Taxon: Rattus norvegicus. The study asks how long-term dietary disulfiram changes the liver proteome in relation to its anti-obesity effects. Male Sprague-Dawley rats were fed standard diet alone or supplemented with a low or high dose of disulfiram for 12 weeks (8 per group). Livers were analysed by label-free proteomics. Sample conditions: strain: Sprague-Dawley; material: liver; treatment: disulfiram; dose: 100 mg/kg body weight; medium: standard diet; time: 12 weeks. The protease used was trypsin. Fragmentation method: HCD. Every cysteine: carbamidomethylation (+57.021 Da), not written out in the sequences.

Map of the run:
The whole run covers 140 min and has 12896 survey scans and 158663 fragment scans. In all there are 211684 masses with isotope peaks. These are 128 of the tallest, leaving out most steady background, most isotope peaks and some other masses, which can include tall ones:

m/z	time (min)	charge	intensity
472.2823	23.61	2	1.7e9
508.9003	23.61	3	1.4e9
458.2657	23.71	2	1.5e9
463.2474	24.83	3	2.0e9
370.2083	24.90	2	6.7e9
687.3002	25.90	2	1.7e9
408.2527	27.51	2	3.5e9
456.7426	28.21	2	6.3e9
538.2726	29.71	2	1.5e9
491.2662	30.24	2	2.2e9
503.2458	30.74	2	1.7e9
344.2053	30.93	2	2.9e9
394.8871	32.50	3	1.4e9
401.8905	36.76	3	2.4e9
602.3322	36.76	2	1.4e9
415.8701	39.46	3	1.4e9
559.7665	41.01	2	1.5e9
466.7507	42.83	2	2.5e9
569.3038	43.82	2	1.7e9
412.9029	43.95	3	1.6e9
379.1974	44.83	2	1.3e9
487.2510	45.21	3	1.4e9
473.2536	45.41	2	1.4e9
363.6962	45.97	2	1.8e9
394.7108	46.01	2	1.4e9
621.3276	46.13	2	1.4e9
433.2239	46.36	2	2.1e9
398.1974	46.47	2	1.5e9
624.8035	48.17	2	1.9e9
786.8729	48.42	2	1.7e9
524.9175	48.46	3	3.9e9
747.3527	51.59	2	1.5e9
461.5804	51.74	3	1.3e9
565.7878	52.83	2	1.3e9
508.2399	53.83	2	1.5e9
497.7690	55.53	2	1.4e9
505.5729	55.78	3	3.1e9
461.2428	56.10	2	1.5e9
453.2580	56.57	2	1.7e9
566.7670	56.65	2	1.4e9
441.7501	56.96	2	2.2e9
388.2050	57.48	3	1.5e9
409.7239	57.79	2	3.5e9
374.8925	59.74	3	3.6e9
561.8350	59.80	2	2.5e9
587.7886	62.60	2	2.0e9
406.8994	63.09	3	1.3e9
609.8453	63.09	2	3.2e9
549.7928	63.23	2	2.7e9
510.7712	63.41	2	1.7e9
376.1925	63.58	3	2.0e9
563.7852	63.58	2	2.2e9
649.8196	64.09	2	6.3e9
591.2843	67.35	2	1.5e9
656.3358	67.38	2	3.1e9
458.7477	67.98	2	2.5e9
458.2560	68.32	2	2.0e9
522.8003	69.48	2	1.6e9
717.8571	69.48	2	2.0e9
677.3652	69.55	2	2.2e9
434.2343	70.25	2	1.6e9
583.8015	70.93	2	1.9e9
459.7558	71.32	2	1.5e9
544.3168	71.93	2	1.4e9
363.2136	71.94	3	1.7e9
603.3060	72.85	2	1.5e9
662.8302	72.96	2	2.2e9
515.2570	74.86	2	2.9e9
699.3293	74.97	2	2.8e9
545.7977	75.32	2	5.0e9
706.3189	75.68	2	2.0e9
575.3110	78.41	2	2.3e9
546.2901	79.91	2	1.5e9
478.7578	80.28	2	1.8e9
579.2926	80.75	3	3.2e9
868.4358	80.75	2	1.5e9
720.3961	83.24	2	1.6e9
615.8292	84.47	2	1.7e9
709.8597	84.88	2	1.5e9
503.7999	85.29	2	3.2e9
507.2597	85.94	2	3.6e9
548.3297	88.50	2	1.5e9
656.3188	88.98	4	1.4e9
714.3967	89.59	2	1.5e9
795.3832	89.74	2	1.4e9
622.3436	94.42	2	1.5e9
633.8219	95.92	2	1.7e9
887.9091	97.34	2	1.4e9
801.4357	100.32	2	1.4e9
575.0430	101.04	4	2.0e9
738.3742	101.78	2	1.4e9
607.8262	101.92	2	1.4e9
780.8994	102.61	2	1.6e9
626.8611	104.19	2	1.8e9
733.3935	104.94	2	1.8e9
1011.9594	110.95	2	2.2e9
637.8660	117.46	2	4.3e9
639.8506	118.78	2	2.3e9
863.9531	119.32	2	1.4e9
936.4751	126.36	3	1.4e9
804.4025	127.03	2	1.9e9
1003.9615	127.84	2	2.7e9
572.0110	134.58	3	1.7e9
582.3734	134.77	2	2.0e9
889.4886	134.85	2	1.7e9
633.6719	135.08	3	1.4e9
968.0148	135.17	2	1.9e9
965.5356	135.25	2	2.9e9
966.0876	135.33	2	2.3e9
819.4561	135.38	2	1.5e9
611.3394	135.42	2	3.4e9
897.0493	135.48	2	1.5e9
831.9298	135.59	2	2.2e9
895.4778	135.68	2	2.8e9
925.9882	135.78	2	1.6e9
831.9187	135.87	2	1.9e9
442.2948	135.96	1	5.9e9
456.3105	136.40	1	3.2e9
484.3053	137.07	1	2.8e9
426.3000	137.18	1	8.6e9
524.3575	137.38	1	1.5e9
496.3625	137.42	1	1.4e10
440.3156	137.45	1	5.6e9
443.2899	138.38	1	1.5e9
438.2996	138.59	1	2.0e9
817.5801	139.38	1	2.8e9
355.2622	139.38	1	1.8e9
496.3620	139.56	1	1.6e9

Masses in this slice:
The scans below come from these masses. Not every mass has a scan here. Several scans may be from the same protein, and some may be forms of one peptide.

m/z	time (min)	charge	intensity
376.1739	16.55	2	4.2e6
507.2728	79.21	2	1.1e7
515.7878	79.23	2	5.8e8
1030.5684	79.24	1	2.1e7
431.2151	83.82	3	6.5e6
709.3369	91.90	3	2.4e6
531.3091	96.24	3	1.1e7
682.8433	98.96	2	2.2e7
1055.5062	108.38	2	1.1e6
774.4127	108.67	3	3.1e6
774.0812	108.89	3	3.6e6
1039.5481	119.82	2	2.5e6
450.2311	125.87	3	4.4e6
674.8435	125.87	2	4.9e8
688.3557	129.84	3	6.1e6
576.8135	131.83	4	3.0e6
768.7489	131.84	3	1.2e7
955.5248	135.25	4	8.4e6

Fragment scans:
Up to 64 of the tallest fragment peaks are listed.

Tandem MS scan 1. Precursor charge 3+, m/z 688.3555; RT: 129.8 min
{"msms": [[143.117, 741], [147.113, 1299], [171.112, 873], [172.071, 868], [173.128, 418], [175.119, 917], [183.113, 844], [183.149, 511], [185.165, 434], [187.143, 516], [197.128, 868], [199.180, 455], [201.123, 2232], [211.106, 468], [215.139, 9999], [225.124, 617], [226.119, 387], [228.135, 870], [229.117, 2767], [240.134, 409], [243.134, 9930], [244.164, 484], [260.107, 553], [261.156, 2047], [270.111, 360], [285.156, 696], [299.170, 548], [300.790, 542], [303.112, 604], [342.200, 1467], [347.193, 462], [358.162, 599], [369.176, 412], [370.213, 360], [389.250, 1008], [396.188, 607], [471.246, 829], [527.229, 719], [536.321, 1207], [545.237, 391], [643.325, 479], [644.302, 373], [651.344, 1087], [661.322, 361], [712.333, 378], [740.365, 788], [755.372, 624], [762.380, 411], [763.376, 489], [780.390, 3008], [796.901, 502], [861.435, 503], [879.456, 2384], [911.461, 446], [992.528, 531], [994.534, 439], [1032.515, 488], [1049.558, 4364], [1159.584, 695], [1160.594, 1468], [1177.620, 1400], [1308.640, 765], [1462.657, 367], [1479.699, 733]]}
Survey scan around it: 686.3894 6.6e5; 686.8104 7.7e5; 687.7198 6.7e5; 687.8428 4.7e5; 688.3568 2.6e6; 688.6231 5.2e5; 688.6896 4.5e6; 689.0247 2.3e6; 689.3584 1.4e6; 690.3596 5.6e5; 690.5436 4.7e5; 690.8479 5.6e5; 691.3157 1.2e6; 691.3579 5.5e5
Peak assignments: 147.11 y1 +K; 261.16 y2 +N; 389.25 y3 +K; 536.32 y4 +F; 651.34 y5 +D; 780.39 y6 +E; 879.46 y7 +V; 992.53 y8 +L; 1049.56 y9 +G; 1177.62 y10 +Q; 1308.64 y11 +M; 1479.70 y13 +GN; 740.37 y13++; 796.90 y14++ +L; 861.44 y15++ +E; 243.13 b2 +LE; 342.20 b3 +V; 471.25 b4 +E; 762.38 y6-H2O; 1160.59 y10-NH3; 225.12 b2-H2O; 215.14 a2; 143.12 internal LG-CO; 171.11 internal LG; 172.07 internal GN; 201.12 internal EV-CO; 211.11 internal EV-H2O; 229.12 internal EV; 260.11 internal MQ; 285.16 internal LGN; 299.17 internal QGL; 303.11 internal GNM; 358.16 internal EVE
Match: LEVELGNMQGLVEDFKNK, 0.99

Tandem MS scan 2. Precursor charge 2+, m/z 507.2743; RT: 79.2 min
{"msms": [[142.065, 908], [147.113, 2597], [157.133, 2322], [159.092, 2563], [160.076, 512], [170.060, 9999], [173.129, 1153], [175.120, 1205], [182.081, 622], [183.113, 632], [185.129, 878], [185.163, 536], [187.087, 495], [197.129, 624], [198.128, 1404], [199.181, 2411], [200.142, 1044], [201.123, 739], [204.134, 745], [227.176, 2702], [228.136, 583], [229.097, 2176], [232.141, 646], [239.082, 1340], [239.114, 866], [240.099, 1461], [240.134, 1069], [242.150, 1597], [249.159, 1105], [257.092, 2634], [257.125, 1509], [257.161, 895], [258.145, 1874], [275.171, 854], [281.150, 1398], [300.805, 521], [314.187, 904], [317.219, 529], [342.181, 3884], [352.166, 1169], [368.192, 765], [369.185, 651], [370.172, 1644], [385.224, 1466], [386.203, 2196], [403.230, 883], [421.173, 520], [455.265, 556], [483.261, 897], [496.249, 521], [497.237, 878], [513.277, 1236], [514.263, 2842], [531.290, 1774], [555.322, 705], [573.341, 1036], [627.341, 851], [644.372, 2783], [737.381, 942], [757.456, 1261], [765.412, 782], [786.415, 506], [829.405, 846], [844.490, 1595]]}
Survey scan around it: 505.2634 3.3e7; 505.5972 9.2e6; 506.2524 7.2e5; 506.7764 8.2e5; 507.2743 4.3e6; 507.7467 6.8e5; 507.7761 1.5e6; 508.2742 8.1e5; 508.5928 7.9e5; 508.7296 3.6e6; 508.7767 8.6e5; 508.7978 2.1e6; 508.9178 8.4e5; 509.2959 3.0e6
Peak assignments: none
Match: none found

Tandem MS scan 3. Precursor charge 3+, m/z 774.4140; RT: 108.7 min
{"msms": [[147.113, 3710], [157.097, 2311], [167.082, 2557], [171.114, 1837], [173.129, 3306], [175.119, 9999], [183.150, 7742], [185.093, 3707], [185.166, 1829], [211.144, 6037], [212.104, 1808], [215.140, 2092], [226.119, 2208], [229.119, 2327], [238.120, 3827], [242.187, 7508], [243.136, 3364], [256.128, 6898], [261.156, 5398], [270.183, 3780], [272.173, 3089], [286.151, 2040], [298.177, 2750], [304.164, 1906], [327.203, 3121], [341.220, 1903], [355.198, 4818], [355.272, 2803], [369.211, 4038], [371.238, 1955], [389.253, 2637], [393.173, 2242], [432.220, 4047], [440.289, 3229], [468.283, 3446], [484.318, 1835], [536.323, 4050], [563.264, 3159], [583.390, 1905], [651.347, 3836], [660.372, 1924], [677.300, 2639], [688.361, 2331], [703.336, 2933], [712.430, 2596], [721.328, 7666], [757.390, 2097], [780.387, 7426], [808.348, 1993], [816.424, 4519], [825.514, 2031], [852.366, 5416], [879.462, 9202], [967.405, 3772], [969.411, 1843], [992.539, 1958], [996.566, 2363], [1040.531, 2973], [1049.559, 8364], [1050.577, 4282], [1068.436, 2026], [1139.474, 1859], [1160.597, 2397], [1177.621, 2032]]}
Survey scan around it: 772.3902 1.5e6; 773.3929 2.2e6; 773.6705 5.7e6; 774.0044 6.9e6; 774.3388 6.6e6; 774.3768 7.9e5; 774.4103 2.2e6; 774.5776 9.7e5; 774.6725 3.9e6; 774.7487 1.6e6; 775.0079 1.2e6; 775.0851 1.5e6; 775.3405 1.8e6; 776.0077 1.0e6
Peak assignments: 147.11 y1 +K; 261.16 y2 +N; 389.25 y3 +K; 536.32 y4 +F; 651.35 y5 +D; 780.39 y6 +E; 879.46 y7 +V; 992.54 y8 +L; 1049.56 y9 +G; 1177.62 y10 +Q; 242.19 b2 +LK; 355.27 b3 +L; 484.32 b4 +E; 583.39 b5 +V; 712.43 b6 +E; 825.51 b7 +L; 996.57 b9 +GN; 1160.60 y10-NH3; 270.18 internal GLV
Match: LKLEVELGNM(ox)QGLVEDFKNK isolated at M+1, 0.99

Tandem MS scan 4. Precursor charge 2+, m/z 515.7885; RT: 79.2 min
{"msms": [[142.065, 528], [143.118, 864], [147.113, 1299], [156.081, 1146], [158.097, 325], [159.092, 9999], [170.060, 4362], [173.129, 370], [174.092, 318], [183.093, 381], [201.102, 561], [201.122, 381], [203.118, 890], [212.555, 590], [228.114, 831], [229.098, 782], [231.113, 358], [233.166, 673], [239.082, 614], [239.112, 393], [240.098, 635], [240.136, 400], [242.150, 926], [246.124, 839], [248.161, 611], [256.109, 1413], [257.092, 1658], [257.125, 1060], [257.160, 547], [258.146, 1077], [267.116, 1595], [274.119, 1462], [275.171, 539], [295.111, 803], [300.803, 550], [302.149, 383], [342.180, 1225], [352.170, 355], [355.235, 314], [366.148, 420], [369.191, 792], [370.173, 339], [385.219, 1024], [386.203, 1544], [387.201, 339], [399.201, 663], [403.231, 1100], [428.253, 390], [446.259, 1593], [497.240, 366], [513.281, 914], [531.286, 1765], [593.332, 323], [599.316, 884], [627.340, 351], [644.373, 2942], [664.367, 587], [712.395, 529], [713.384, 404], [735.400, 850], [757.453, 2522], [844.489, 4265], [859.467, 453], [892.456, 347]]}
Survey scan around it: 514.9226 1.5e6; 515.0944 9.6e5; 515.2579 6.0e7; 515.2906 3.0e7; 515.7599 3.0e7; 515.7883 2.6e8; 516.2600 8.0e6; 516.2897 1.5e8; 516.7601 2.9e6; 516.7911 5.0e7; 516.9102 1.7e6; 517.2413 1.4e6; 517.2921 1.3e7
Peak assignments: 147.11 y1 +K; 275.17 y2 +Q; 403.23 y3 +Q; 531.29 y4 +Q; 644.37 y5 +L; 757.45 y6 +L; 844.49 y7 +S; 274.12 b2 +WS; 387.20 b3 +L; 257.16 y2-H2O; 258.15 y2-NH3; 385.22 y3-H2O; 386.20 y3-NH3; 513.28 y4-H2O; 627.34 y5-NH3; 256.11 b2-H2O; 369.19 b3-H2O; 246.12 a2; 173.13 internal SL-CO; 201.12 internal SL; 242.15 internal LQ; 257.13 internal QQ; 355.24 internal LLQ; 159.09 imm W
Match: WSLLQQQK, 0.99
Probably mixed in: M(ox)FAAFPTTK [z=2] - 248.16 y2; 295.11 b2; 366.15 b3; 446.26 y4; 593.33 y5; 664.37 y6; 735.40 y7

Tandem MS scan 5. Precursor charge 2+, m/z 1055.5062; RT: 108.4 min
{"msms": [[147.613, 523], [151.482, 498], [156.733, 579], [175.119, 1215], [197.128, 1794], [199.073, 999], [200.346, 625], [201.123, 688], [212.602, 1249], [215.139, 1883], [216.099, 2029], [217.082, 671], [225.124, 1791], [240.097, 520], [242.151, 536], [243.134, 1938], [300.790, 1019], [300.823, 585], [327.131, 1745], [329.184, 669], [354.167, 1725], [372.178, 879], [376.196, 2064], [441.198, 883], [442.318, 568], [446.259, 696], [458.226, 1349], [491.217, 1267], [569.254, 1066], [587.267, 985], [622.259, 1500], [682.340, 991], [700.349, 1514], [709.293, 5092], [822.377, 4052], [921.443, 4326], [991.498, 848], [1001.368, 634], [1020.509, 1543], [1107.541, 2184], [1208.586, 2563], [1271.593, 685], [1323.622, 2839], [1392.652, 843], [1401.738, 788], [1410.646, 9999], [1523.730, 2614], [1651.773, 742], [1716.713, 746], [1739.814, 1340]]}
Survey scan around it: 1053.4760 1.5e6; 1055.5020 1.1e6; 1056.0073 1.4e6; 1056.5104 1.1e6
Peak assignments: 175.12 y1 +R; 376.20 y3 +NS; 491.22 y4 +D; 622.26 y5 +M; 709.29 y6 +S; 822.38 y7 +L; 921.44 y8 +V; 1020.51 y9 +V; 1107.54 y10 +S; 1208.59 y11 +T; 1323.62 y12 +D; 1410.65 y13 +S; 1523.73 y14 +I; 1651.77 y15 +Q; 243.13 b2 +EL; 372.18 b3 +Q(deam); 587.27 b5 +SQ; 700.35 b6 +I; 1392.65 y13-H2O; 225.12 b2-H2O; 354.17 b3-H2O; 441.20 b4-H2O; 569.25 b5-H2O; 682.34 b6-H2O; 1271.59 b12-NH3; 215.14 a2; 199.07 internal Q(deam)S-H2O; 201.12 internal IS; 216.10 internal SQ; 217.08 internal Q(deam)S; 242.15 internal QI; 458.23 internal LQ(deam)SQ
Match: ELQ(deam)SQISDTSVVLSMDNSR, 0.90 / ELQSQ(deam)ISDTSVVLSMDNSR, 0.05
Too few site-determining ions to place the modification firmly.

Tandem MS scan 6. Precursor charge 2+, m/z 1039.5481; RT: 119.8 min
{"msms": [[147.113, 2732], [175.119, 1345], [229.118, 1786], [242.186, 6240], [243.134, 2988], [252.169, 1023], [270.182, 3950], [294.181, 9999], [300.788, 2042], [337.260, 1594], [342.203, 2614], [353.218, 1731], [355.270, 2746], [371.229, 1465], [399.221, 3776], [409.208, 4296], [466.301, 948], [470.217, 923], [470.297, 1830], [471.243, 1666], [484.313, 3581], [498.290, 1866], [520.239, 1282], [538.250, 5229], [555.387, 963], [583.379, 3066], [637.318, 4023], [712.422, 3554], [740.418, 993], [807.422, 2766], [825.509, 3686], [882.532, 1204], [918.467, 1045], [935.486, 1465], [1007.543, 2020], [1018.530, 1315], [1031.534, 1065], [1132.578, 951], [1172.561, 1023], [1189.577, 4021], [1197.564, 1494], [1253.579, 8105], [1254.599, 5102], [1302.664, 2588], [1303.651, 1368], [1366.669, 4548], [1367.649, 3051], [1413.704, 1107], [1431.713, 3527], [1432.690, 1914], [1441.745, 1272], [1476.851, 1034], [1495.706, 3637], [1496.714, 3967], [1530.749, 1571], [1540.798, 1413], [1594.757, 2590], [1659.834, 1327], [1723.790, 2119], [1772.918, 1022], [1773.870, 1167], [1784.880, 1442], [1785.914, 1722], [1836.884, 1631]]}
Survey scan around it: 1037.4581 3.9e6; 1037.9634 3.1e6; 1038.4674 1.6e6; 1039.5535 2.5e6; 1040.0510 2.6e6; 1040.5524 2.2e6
Peak assignments: 147.11 y1 +K; 294.18 y2 +F; 409.21 y3 +D; 538.25 y4 +E; 637.32 y5 +V; 807.42 y7 +GL; 935.49 y8 +Q; 1253.58 y11 +GNM(ox); 1366.67 y12 +L; 1495.71 y13 +E; 1594.76 y14 +V; 1836.88 y16 +LE; 242.19 b2 +LK; 355.27 b3 +L; 484.31 b4 +E; 583.38 b5 +V; 712.42 b6 +E; 825.51 b7 +L; 882.53 b8 +G; 520.24 y4-H2O; 918.47 y8-NH3; 1189.58 y11-CH4SO; 1302.66 y12-CH4SO; 1431.71 y13-CH4SO; 337.26 b3-H2O; 466.30 b4-H2O; 555.39 a5; 1007.54 precursor-CH4SO++; 229.12 internal EV; 243.13 internal LE; 270.18 internal GLV; 342.20 internal LEV; 353.22 internal KLE-H2O; 371.23 internal KLE; 399.22 internal VELG; 470.30 internal KLEV; 471.24 internal LEVE; 1496.71 y13 isotope
Match: LKLEVELGNM(ox)QGLVEDFK, 0.99

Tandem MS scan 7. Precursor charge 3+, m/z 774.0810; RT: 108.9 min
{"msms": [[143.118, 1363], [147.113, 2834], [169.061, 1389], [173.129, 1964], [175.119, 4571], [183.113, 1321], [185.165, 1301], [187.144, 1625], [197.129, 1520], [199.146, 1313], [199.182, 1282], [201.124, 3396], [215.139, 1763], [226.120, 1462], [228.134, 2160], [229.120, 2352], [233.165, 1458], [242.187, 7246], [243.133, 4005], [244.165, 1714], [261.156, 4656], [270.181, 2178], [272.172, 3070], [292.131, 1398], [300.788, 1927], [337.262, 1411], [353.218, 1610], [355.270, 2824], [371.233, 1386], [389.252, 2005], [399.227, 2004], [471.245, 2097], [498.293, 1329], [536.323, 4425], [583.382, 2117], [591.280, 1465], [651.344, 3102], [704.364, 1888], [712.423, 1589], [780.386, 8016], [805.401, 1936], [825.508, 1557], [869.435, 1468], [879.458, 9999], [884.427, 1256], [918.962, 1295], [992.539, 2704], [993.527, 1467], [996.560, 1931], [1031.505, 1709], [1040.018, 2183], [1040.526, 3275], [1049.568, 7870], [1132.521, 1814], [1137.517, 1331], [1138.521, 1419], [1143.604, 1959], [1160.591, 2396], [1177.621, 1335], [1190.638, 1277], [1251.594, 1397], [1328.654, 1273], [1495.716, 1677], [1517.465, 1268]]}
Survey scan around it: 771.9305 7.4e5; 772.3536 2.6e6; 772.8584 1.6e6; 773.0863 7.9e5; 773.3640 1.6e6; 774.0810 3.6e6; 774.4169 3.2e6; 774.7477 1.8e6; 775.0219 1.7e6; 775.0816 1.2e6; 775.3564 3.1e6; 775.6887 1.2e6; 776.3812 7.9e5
Relative to scan 6, the neutral mass is about 242.14 Da heavier. Recurring here: that scan's b2, b3, b5, b6, b7 and y1. Moved by the same mass: scan 6's y2 to 536.32 (y4 here), y3 to 651.34 (y5 here), y4 to 780.39 (y6 here), y5 to 879.46 (y7 here), y7 to 1049.57 (y9 here).
Peak assignments: 147.11 y1 +K; 261.16 y2 +N; 389.25 y3 +K; 536.32 y4 +F; 651.34 y5 +D; 780.39 y6 +E; 879.46 y7 +V; 992.54 y8 +L; 1049.57 y9 +G; 1177.62 y10 +Q; 1495.72 y13 +GNM(ox); 869.44 y15++ +EL; 918.96 y16++ +V; 1040.02 y18++ +LE; 242.19 b2 +LK; 355.27 b3 +L; 583.38 b5 +EV; 712.42 b6 +E; 825.51 b7 +L; 996.56 b9 +GN; 1143.60 b10 +M(ox); 1160.59 y10-NH3; 1031.51 y18-NH3++; 337.26 b3-H2O; 201.12 internal EV-CO; 215.14 internal LE-CO; 229.12 internal EV; 243.13 internal LE; 270.18 internal GLV; 399.23 internal VELG; 471.25 internal LEVE; 1040.53 y18++ isotope
Match: LKLEVELGNM(ox)QGLVEDFKNK, 0.99

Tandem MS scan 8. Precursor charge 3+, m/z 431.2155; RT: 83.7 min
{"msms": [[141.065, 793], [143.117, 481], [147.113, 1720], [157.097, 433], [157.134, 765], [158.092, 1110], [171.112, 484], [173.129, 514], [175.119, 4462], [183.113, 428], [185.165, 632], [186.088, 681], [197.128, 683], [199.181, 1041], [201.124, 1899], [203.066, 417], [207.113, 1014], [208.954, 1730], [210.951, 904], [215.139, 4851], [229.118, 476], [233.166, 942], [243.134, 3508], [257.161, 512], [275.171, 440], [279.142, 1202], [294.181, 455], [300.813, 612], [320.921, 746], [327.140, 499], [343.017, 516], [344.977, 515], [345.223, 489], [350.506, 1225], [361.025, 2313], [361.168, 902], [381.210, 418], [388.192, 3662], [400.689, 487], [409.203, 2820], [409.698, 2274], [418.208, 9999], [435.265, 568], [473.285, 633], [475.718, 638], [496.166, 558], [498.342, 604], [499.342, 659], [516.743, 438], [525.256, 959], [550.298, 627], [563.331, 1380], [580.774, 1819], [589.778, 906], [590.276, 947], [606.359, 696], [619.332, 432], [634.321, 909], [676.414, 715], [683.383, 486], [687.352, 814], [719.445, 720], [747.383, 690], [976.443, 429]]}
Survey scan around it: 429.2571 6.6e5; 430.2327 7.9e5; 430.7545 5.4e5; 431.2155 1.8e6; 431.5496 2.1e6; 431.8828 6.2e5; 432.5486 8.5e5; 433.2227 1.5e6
Peak assignments: 175.12 y1 +R; 345.22 y3 +AV; 473.29 y4 +Q; 475.72 y8++; 525.26 y9++ +V; 350.51 y9+++; 589.78 y10++ +E; 243.13 b2 +LE; 158.09 y1-NH3; 257.16 y2-NH3; 683.38 y6-NH3; 516.74 y9-NH3++; 580.77 y10-H2O++; 215.14 a2; 590.28 y10++ isotope
Match: LEVDPNIQAVR, carrying a calcium ion in place of two protons (+37.947 Da) at an undetermined site, 0.90

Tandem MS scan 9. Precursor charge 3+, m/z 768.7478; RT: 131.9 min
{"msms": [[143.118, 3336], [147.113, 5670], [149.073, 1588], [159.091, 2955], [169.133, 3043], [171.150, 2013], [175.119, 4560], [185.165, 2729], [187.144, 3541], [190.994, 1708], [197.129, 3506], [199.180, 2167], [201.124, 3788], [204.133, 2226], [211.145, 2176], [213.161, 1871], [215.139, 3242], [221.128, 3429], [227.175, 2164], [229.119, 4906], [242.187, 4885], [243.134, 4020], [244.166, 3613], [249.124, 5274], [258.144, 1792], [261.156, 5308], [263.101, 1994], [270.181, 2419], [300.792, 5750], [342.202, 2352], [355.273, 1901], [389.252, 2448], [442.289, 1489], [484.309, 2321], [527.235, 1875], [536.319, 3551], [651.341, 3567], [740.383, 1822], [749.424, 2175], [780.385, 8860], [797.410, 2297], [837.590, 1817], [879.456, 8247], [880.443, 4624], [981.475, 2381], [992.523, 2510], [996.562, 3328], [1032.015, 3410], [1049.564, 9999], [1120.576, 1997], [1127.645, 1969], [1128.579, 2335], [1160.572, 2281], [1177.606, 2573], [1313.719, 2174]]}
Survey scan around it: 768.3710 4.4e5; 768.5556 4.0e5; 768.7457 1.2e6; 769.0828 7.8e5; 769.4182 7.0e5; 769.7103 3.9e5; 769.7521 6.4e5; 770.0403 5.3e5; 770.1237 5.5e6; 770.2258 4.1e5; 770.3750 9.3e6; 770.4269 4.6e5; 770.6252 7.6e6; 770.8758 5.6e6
Compared with scan 7, the neutral mass is about 16.00 Da lighter. Shared peaks include scan 7's y3, y4, y5, y6, y7, y8, y9 and y10. Shifted by that mass, divided by the ion's charge: scan 7's y18++ to 1032.02.
Peak assignments: 147.11 y1 +K; 261.16 y2 +N; 389.25 y3 +K; 536.32 y4 +F; 651.34 y5 +D; 780.39 y6 +E; 879.46 y7 +V; 992.52 y8 +L; 1049.56 y9 +G; 1177.61 y10 +Q; 1032.02 y18++; 242.19 b2 +LK; 355.27 b3 +L; 484.31 b4 +E; 996.56 b9; 1160.57 y10-NH3; 169.13 b3-H2O++; 185.17 internal LV-CO; 201.12 internal EV-CO; 213.16 internal LV; 215.14 internal LE-CO; 229.12 internal EV; 243.13 internal LE; 263.10 internal DF; 270.18 internal GLV; 342.20 internal LEV
Match: LKLEVELGNMQGLVEDFKNK, 0.99

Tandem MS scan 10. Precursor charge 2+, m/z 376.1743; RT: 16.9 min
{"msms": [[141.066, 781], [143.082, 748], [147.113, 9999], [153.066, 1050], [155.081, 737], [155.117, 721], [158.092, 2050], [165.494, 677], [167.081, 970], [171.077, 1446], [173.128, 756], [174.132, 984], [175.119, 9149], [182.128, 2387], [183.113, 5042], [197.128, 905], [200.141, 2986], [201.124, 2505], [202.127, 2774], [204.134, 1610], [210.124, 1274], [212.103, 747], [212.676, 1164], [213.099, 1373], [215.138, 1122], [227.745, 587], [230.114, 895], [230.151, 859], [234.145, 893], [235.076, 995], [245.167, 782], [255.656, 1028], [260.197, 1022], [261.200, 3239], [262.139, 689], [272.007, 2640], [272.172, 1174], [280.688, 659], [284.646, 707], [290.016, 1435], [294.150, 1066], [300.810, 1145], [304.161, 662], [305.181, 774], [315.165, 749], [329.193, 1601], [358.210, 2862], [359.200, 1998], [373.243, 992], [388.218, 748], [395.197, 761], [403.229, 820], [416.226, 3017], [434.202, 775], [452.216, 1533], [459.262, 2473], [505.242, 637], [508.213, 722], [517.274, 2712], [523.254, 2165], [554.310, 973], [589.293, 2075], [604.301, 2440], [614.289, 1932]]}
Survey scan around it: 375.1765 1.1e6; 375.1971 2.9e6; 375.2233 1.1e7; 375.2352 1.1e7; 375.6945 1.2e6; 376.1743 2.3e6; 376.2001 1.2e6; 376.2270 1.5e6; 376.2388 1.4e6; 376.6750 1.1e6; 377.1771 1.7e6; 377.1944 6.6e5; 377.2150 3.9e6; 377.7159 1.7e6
Peak assignments: 175.12 y1 +R; 272.17 y2 +P; 329.19 y3 +G; 416.23 y4 +S; 517.27 y5 +T; 604.30 y6 +S; 235.08 b2 +M(ox)S; 158.09 y1-NH3; 171.08 b2-CH4SO
Match: M(ox)STSGPR, 0.99

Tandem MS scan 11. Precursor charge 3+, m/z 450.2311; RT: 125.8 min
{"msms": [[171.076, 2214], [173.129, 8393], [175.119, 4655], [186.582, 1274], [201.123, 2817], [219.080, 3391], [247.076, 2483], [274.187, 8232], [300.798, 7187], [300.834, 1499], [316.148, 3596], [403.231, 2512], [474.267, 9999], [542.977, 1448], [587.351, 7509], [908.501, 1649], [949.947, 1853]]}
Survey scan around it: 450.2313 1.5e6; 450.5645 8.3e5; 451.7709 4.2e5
Peak assignments: 175.12 y1 +R; 274.19 y2 +V; 403.23 y3 +E; 474.27 y4 +A; 587.35 y5 +I; 201.12 b2 +SL; 316.15 b3 +D; 173.13 a2; 219.08 internal DM-CO; 247.08 internal DM
Match: SLDMDSIIAEVR, 0.99

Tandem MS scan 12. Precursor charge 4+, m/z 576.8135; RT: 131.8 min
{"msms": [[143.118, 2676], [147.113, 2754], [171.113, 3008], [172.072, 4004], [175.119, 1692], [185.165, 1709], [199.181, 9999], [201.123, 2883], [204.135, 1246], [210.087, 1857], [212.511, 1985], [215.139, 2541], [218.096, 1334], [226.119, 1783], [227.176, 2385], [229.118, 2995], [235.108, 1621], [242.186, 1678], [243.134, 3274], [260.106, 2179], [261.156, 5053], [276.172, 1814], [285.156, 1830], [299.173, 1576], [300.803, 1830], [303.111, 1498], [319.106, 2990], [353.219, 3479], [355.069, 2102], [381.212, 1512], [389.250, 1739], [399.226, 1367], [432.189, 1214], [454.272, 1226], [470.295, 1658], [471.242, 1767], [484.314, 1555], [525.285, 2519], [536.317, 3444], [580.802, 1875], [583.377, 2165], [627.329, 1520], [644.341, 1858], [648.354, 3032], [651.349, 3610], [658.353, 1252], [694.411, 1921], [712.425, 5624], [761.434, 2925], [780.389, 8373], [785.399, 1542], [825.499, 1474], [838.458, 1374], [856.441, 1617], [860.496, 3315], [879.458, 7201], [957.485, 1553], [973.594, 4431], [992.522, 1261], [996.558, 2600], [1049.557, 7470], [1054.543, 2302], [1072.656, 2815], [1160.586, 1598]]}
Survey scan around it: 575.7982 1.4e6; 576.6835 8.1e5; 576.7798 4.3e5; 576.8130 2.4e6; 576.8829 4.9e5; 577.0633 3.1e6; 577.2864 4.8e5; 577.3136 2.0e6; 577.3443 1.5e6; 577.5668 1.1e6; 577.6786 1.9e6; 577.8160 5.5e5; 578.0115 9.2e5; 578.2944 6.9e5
The same neutral mass as scan 9, in a different charge state and at about the same time. The peaks in common include scan 9's y2, y3, y4, y5, y6, y7, y8 and y9.
Peak assignments: 147.11 y1 +K; 261.16 y2 +N; 389.25 y3 +K; 536.32 y4 +F; 651.35 y5 +D; 780.39 y6 +E; 879.46 y7 +V; 992.52 y8 +L; 1049.56 y9 +G; 525.29 y9++; 242.19 b2 +LK; 484.31 b4 +LE; 583.38 b5 +V; 712.43 b6 +E; 825.50 b7 +L; 996.56 b9 +GN; 1160.59 y10-NH3; 580.80 y10-NH3++; 694.41 b6-H2O; 285.16 internal LGN; 299.17 internal QGL; 303.11 internal GNM; 399.23 internal VELG; 470.30 internal KLEV; 471.24 internal LEVE
Match: LKLEVELGNMQGLVEDFKNK, 0.99

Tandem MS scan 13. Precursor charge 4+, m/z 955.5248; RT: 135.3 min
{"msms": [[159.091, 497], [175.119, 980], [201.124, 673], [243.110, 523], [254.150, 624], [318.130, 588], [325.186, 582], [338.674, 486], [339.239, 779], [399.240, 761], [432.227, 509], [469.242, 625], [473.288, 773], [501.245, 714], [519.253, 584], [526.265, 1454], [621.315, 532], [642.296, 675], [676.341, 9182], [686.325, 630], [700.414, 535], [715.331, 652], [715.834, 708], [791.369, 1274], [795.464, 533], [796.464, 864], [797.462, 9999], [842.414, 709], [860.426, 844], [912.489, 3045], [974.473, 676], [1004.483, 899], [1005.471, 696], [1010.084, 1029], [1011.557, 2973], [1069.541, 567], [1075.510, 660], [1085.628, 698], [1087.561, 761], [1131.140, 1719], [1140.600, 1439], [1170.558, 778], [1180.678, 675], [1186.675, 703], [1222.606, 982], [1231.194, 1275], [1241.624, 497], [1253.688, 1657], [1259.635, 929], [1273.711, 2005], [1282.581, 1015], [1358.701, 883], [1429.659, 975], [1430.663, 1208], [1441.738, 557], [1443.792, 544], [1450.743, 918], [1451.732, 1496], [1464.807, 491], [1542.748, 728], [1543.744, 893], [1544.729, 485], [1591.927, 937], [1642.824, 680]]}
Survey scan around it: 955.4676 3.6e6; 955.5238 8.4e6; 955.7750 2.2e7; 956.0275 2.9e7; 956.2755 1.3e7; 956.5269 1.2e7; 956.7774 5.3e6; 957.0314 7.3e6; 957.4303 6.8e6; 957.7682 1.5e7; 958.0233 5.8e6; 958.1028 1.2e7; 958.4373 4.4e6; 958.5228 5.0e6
Peak assignments: 175.12 y1 +R; 473.29 y4 +QAV; 700.41 y6 +NI; 797.46 y7 +P; 399.24 y7++; 912.49 y8 +D; 1011.56 y9 +V; 1140.60 y10 +E; 1253.69 y11 +L; 1591.93 y14 +PLK; 796.46 y14++; 1010.08 y18++; 1131.14 y20++ +NQ; 1180.68 y21++ +V; 1231.19 y22++ +T; 519.25 b6; 860.43 b11; 974.47 b13 +GG; 1087.56 b14 +I; 1259.64 b16 +TA; 1358.70 b17 +V; 501.25 b6-H2O; 686.33 b9-H2O; 842.41 b11-H2O; 1069.54 b14-H2O; 1241.62 b16-H2O; 1441.74 b18-H2O; 201.12 internal SL; 243.11 internal NQ; 325.19 internal LNP; 339.24 internal PLK
Match: GSLGGFGGAGVGGITAVTVNQSLLNPLKLEVDPNIQAVR, 0.90

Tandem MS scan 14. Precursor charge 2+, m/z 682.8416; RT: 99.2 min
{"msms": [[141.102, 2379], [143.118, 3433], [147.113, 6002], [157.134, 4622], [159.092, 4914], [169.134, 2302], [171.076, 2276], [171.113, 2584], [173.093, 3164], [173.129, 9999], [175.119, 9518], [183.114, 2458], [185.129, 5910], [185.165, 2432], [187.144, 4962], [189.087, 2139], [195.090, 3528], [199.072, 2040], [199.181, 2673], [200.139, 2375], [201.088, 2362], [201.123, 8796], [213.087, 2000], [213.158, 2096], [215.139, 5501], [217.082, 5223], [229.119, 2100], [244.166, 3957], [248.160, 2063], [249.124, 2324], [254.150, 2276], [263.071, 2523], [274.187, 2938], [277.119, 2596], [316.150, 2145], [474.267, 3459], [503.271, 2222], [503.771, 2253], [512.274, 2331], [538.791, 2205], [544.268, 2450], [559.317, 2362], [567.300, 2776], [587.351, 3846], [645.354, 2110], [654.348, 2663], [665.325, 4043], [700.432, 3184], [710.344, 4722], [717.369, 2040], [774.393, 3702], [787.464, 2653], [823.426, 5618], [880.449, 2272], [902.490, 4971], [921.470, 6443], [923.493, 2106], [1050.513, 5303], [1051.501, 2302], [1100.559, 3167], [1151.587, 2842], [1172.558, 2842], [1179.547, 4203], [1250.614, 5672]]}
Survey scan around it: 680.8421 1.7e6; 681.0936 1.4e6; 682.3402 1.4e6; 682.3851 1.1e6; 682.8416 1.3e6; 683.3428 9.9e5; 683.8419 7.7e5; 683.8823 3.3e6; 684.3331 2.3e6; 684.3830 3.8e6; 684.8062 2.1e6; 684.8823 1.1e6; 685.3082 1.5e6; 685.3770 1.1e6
Relative to scan 11, the neutral mass is about 16.00 Da heavier. The peaks in common include that scan's b2, b3, y1, y2, y4 and y5.
Peak assignments: 175.12 y1 +R; 274.19 y2 +V; 474.27 y4 +AE; 587.35 y5 +I; 700.43 y6 +I; 787.46 y7 +S; 902.49 y8 +D; 201.12 b2 +SL; 316.15 b3 +D; 1100.56 y10-CH4SO; 183.11 b2-H2O; 1172.56 b11-H2O; 173.13 a2
Match: SLDM(ox)DSIIAEVR, 0.99

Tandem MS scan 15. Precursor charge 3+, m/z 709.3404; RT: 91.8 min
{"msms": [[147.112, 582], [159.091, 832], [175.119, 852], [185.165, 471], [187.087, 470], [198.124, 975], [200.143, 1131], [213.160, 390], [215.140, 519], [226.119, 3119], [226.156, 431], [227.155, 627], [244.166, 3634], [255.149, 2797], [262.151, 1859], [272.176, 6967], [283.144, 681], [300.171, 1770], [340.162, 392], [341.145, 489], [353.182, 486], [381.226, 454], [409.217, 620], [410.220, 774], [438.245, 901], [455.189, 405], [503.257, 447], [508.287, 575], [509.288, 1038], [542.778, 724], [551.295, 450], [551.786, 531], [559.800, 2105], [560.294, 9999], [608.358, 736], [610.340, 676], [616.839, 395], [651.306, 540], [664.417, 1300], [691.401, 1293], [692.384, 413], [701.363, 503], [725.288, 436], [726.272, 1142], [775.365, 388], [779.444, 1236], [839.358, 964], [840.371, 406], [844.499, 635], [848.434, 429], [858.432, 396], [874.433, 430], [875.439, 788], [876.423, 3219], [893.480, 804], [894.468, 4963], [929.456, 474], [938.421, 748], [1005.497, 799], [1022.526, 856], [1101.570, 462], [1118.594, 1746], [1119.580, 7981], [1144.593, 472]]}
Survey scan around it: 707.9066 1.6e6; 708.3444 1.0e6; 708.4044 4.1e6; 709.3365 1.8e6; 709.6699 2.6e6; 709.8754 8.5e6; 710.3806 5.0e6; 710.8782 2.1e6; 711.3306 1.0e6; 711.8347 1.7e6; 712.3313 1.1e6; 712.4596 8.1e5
Peak assignments: 175.12 y1 +R; 262.15 y2 +S; 726.27 y6; 839.36 y7 +L; 938.42 y8 +V; 353.18 b3-H2O; 215.14 a2
Match: ELQSQISDTSVVLSM(ox)DN(deam)SR, 0.45

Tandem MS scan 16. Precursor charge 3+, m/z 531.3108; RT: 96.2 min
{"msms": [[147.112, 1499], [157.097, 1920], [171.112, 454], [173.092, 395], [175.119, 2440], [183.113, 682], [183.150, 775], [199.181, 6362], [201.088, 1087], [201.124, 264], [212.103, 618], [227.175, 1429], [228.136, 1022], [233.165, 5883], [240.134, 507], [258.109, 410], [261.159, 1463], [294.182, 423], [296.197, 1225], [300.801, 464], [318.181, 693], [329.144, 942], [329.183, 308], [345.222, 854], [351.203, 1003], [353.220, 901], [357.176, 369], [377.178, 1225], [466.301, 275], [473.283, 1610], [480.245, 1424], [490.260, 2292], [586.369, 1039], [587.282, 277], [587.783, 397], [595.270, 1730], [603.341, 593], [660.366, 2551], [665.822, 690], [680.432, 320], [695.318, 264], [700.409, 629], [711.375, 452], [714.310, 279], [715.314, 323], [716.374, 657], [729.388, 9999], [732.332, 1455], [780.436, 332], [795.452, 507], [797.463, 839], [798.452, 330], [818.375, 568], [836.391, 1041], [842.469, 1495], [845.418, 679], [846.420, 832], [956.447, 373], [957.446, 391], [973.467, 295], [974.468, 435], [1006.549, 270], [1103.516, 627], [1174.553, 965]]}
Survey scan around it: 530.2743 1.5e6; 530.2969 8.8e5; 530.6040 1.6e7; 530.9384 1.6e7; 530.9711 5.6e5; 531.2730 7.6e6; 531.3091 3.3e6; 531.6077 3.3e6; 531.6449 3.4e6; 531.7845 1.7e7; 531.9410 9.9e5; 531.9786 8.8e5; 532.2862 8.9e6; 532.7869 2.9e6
Relative to scan 13, this peptide measures about 2227.16 Da lighter. The peaks in common include that scan's y1, y4, y6 and y7.
Peak assignments: 175.12 y1 +R; 345.22 y3 +AV; 473.28 y4 +Q; 586.37 y5 +I; 700.41 y6 +N; 797.46 y7 +P; 680.43 b6; 795.45 b7 +D; 1006.55 b9 +PN; 780.44 y7-NH3; 183.15 a2
Match: PLKLEVDPNIQAVR, 0.90

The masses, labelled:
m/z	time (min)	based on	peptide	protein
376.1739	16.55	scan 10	M(ox)STSGPR	Krt8 (or a close relative)
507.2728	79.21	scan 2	not assigned	-
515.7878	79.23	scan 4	WSLLQQQK	Krt8 (or a close relative)
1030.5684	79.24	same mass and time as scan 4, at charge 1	WSLLQQQK	Krt8 (or a close relative)
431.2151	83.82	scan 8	LEVDPNIQAVR with a calcium ion in place of two protons (+37.947 Da) (unlocalised)	Krt8 (or a close relative)
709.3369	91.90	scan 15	ELQSQISDTSVVLSM(ox)DN(deam)SR (only a guess)	Krt8 (or a close relative), if the peptide is right
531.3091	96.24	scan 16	PLKLEVDPNIQAVR	Krt8 (or a close relative)
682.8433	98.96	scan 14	SLDM(ox)DSIIAEVR	Krt8 (or a close relative)
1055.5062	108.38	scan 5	ELQ(deam)SQISDTSVVLSMDNSR (site uncertain)	Krt8 (or a close relative)
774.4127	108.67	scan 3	LKLEVELGNM(ox)QGLVEDFKNK isolated at M+1	Krt8 (or a close relative)
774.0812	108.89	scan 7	LKLEVELGNM(ox)QGLVEDFKNK	Krt8 (or a close relative)
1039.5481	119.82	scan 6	LKLEVELGNM(ox)QGLVEDFK	Krt8 (or a close relative)
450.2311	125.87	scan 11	SLDMDSIIAEVR	Krt8 (or a close relative)
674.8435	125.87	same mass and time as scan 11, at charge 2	SLDMDSIIAEVR	Krt8 (or a close relative)
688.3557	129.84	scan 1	LEVELGNMQGLVEDFKNK	Krt8 (or a close relative)
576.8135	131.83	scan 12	LKLEVELGNMQGLVEDFKNK	Krt8 (or a close relative)
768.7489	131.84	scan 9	LKLEVELGNMQGLVEDFKNK	Krt8 (or a close relative)
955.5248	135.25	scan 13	GSLGGFGGAGVGGITAVTVNQSLLNPLKLEVDPNIQAVR	Krt8 (or a close relative)

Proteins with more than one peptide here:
- Scans 1, 3, 4, 5, 6, 7, 8, 9, 10, 11, 12, 13, 14 and 16: 10 peptides of Keratin, type II cytoskeletal 8 (Krt8, Q10758). These scans cover residues 12-18, 50-88, 123-130, 159-178 and 234-264 of its 483 residues. 1 of the peptides could also come from a close relative. Scan 15 may belong here too.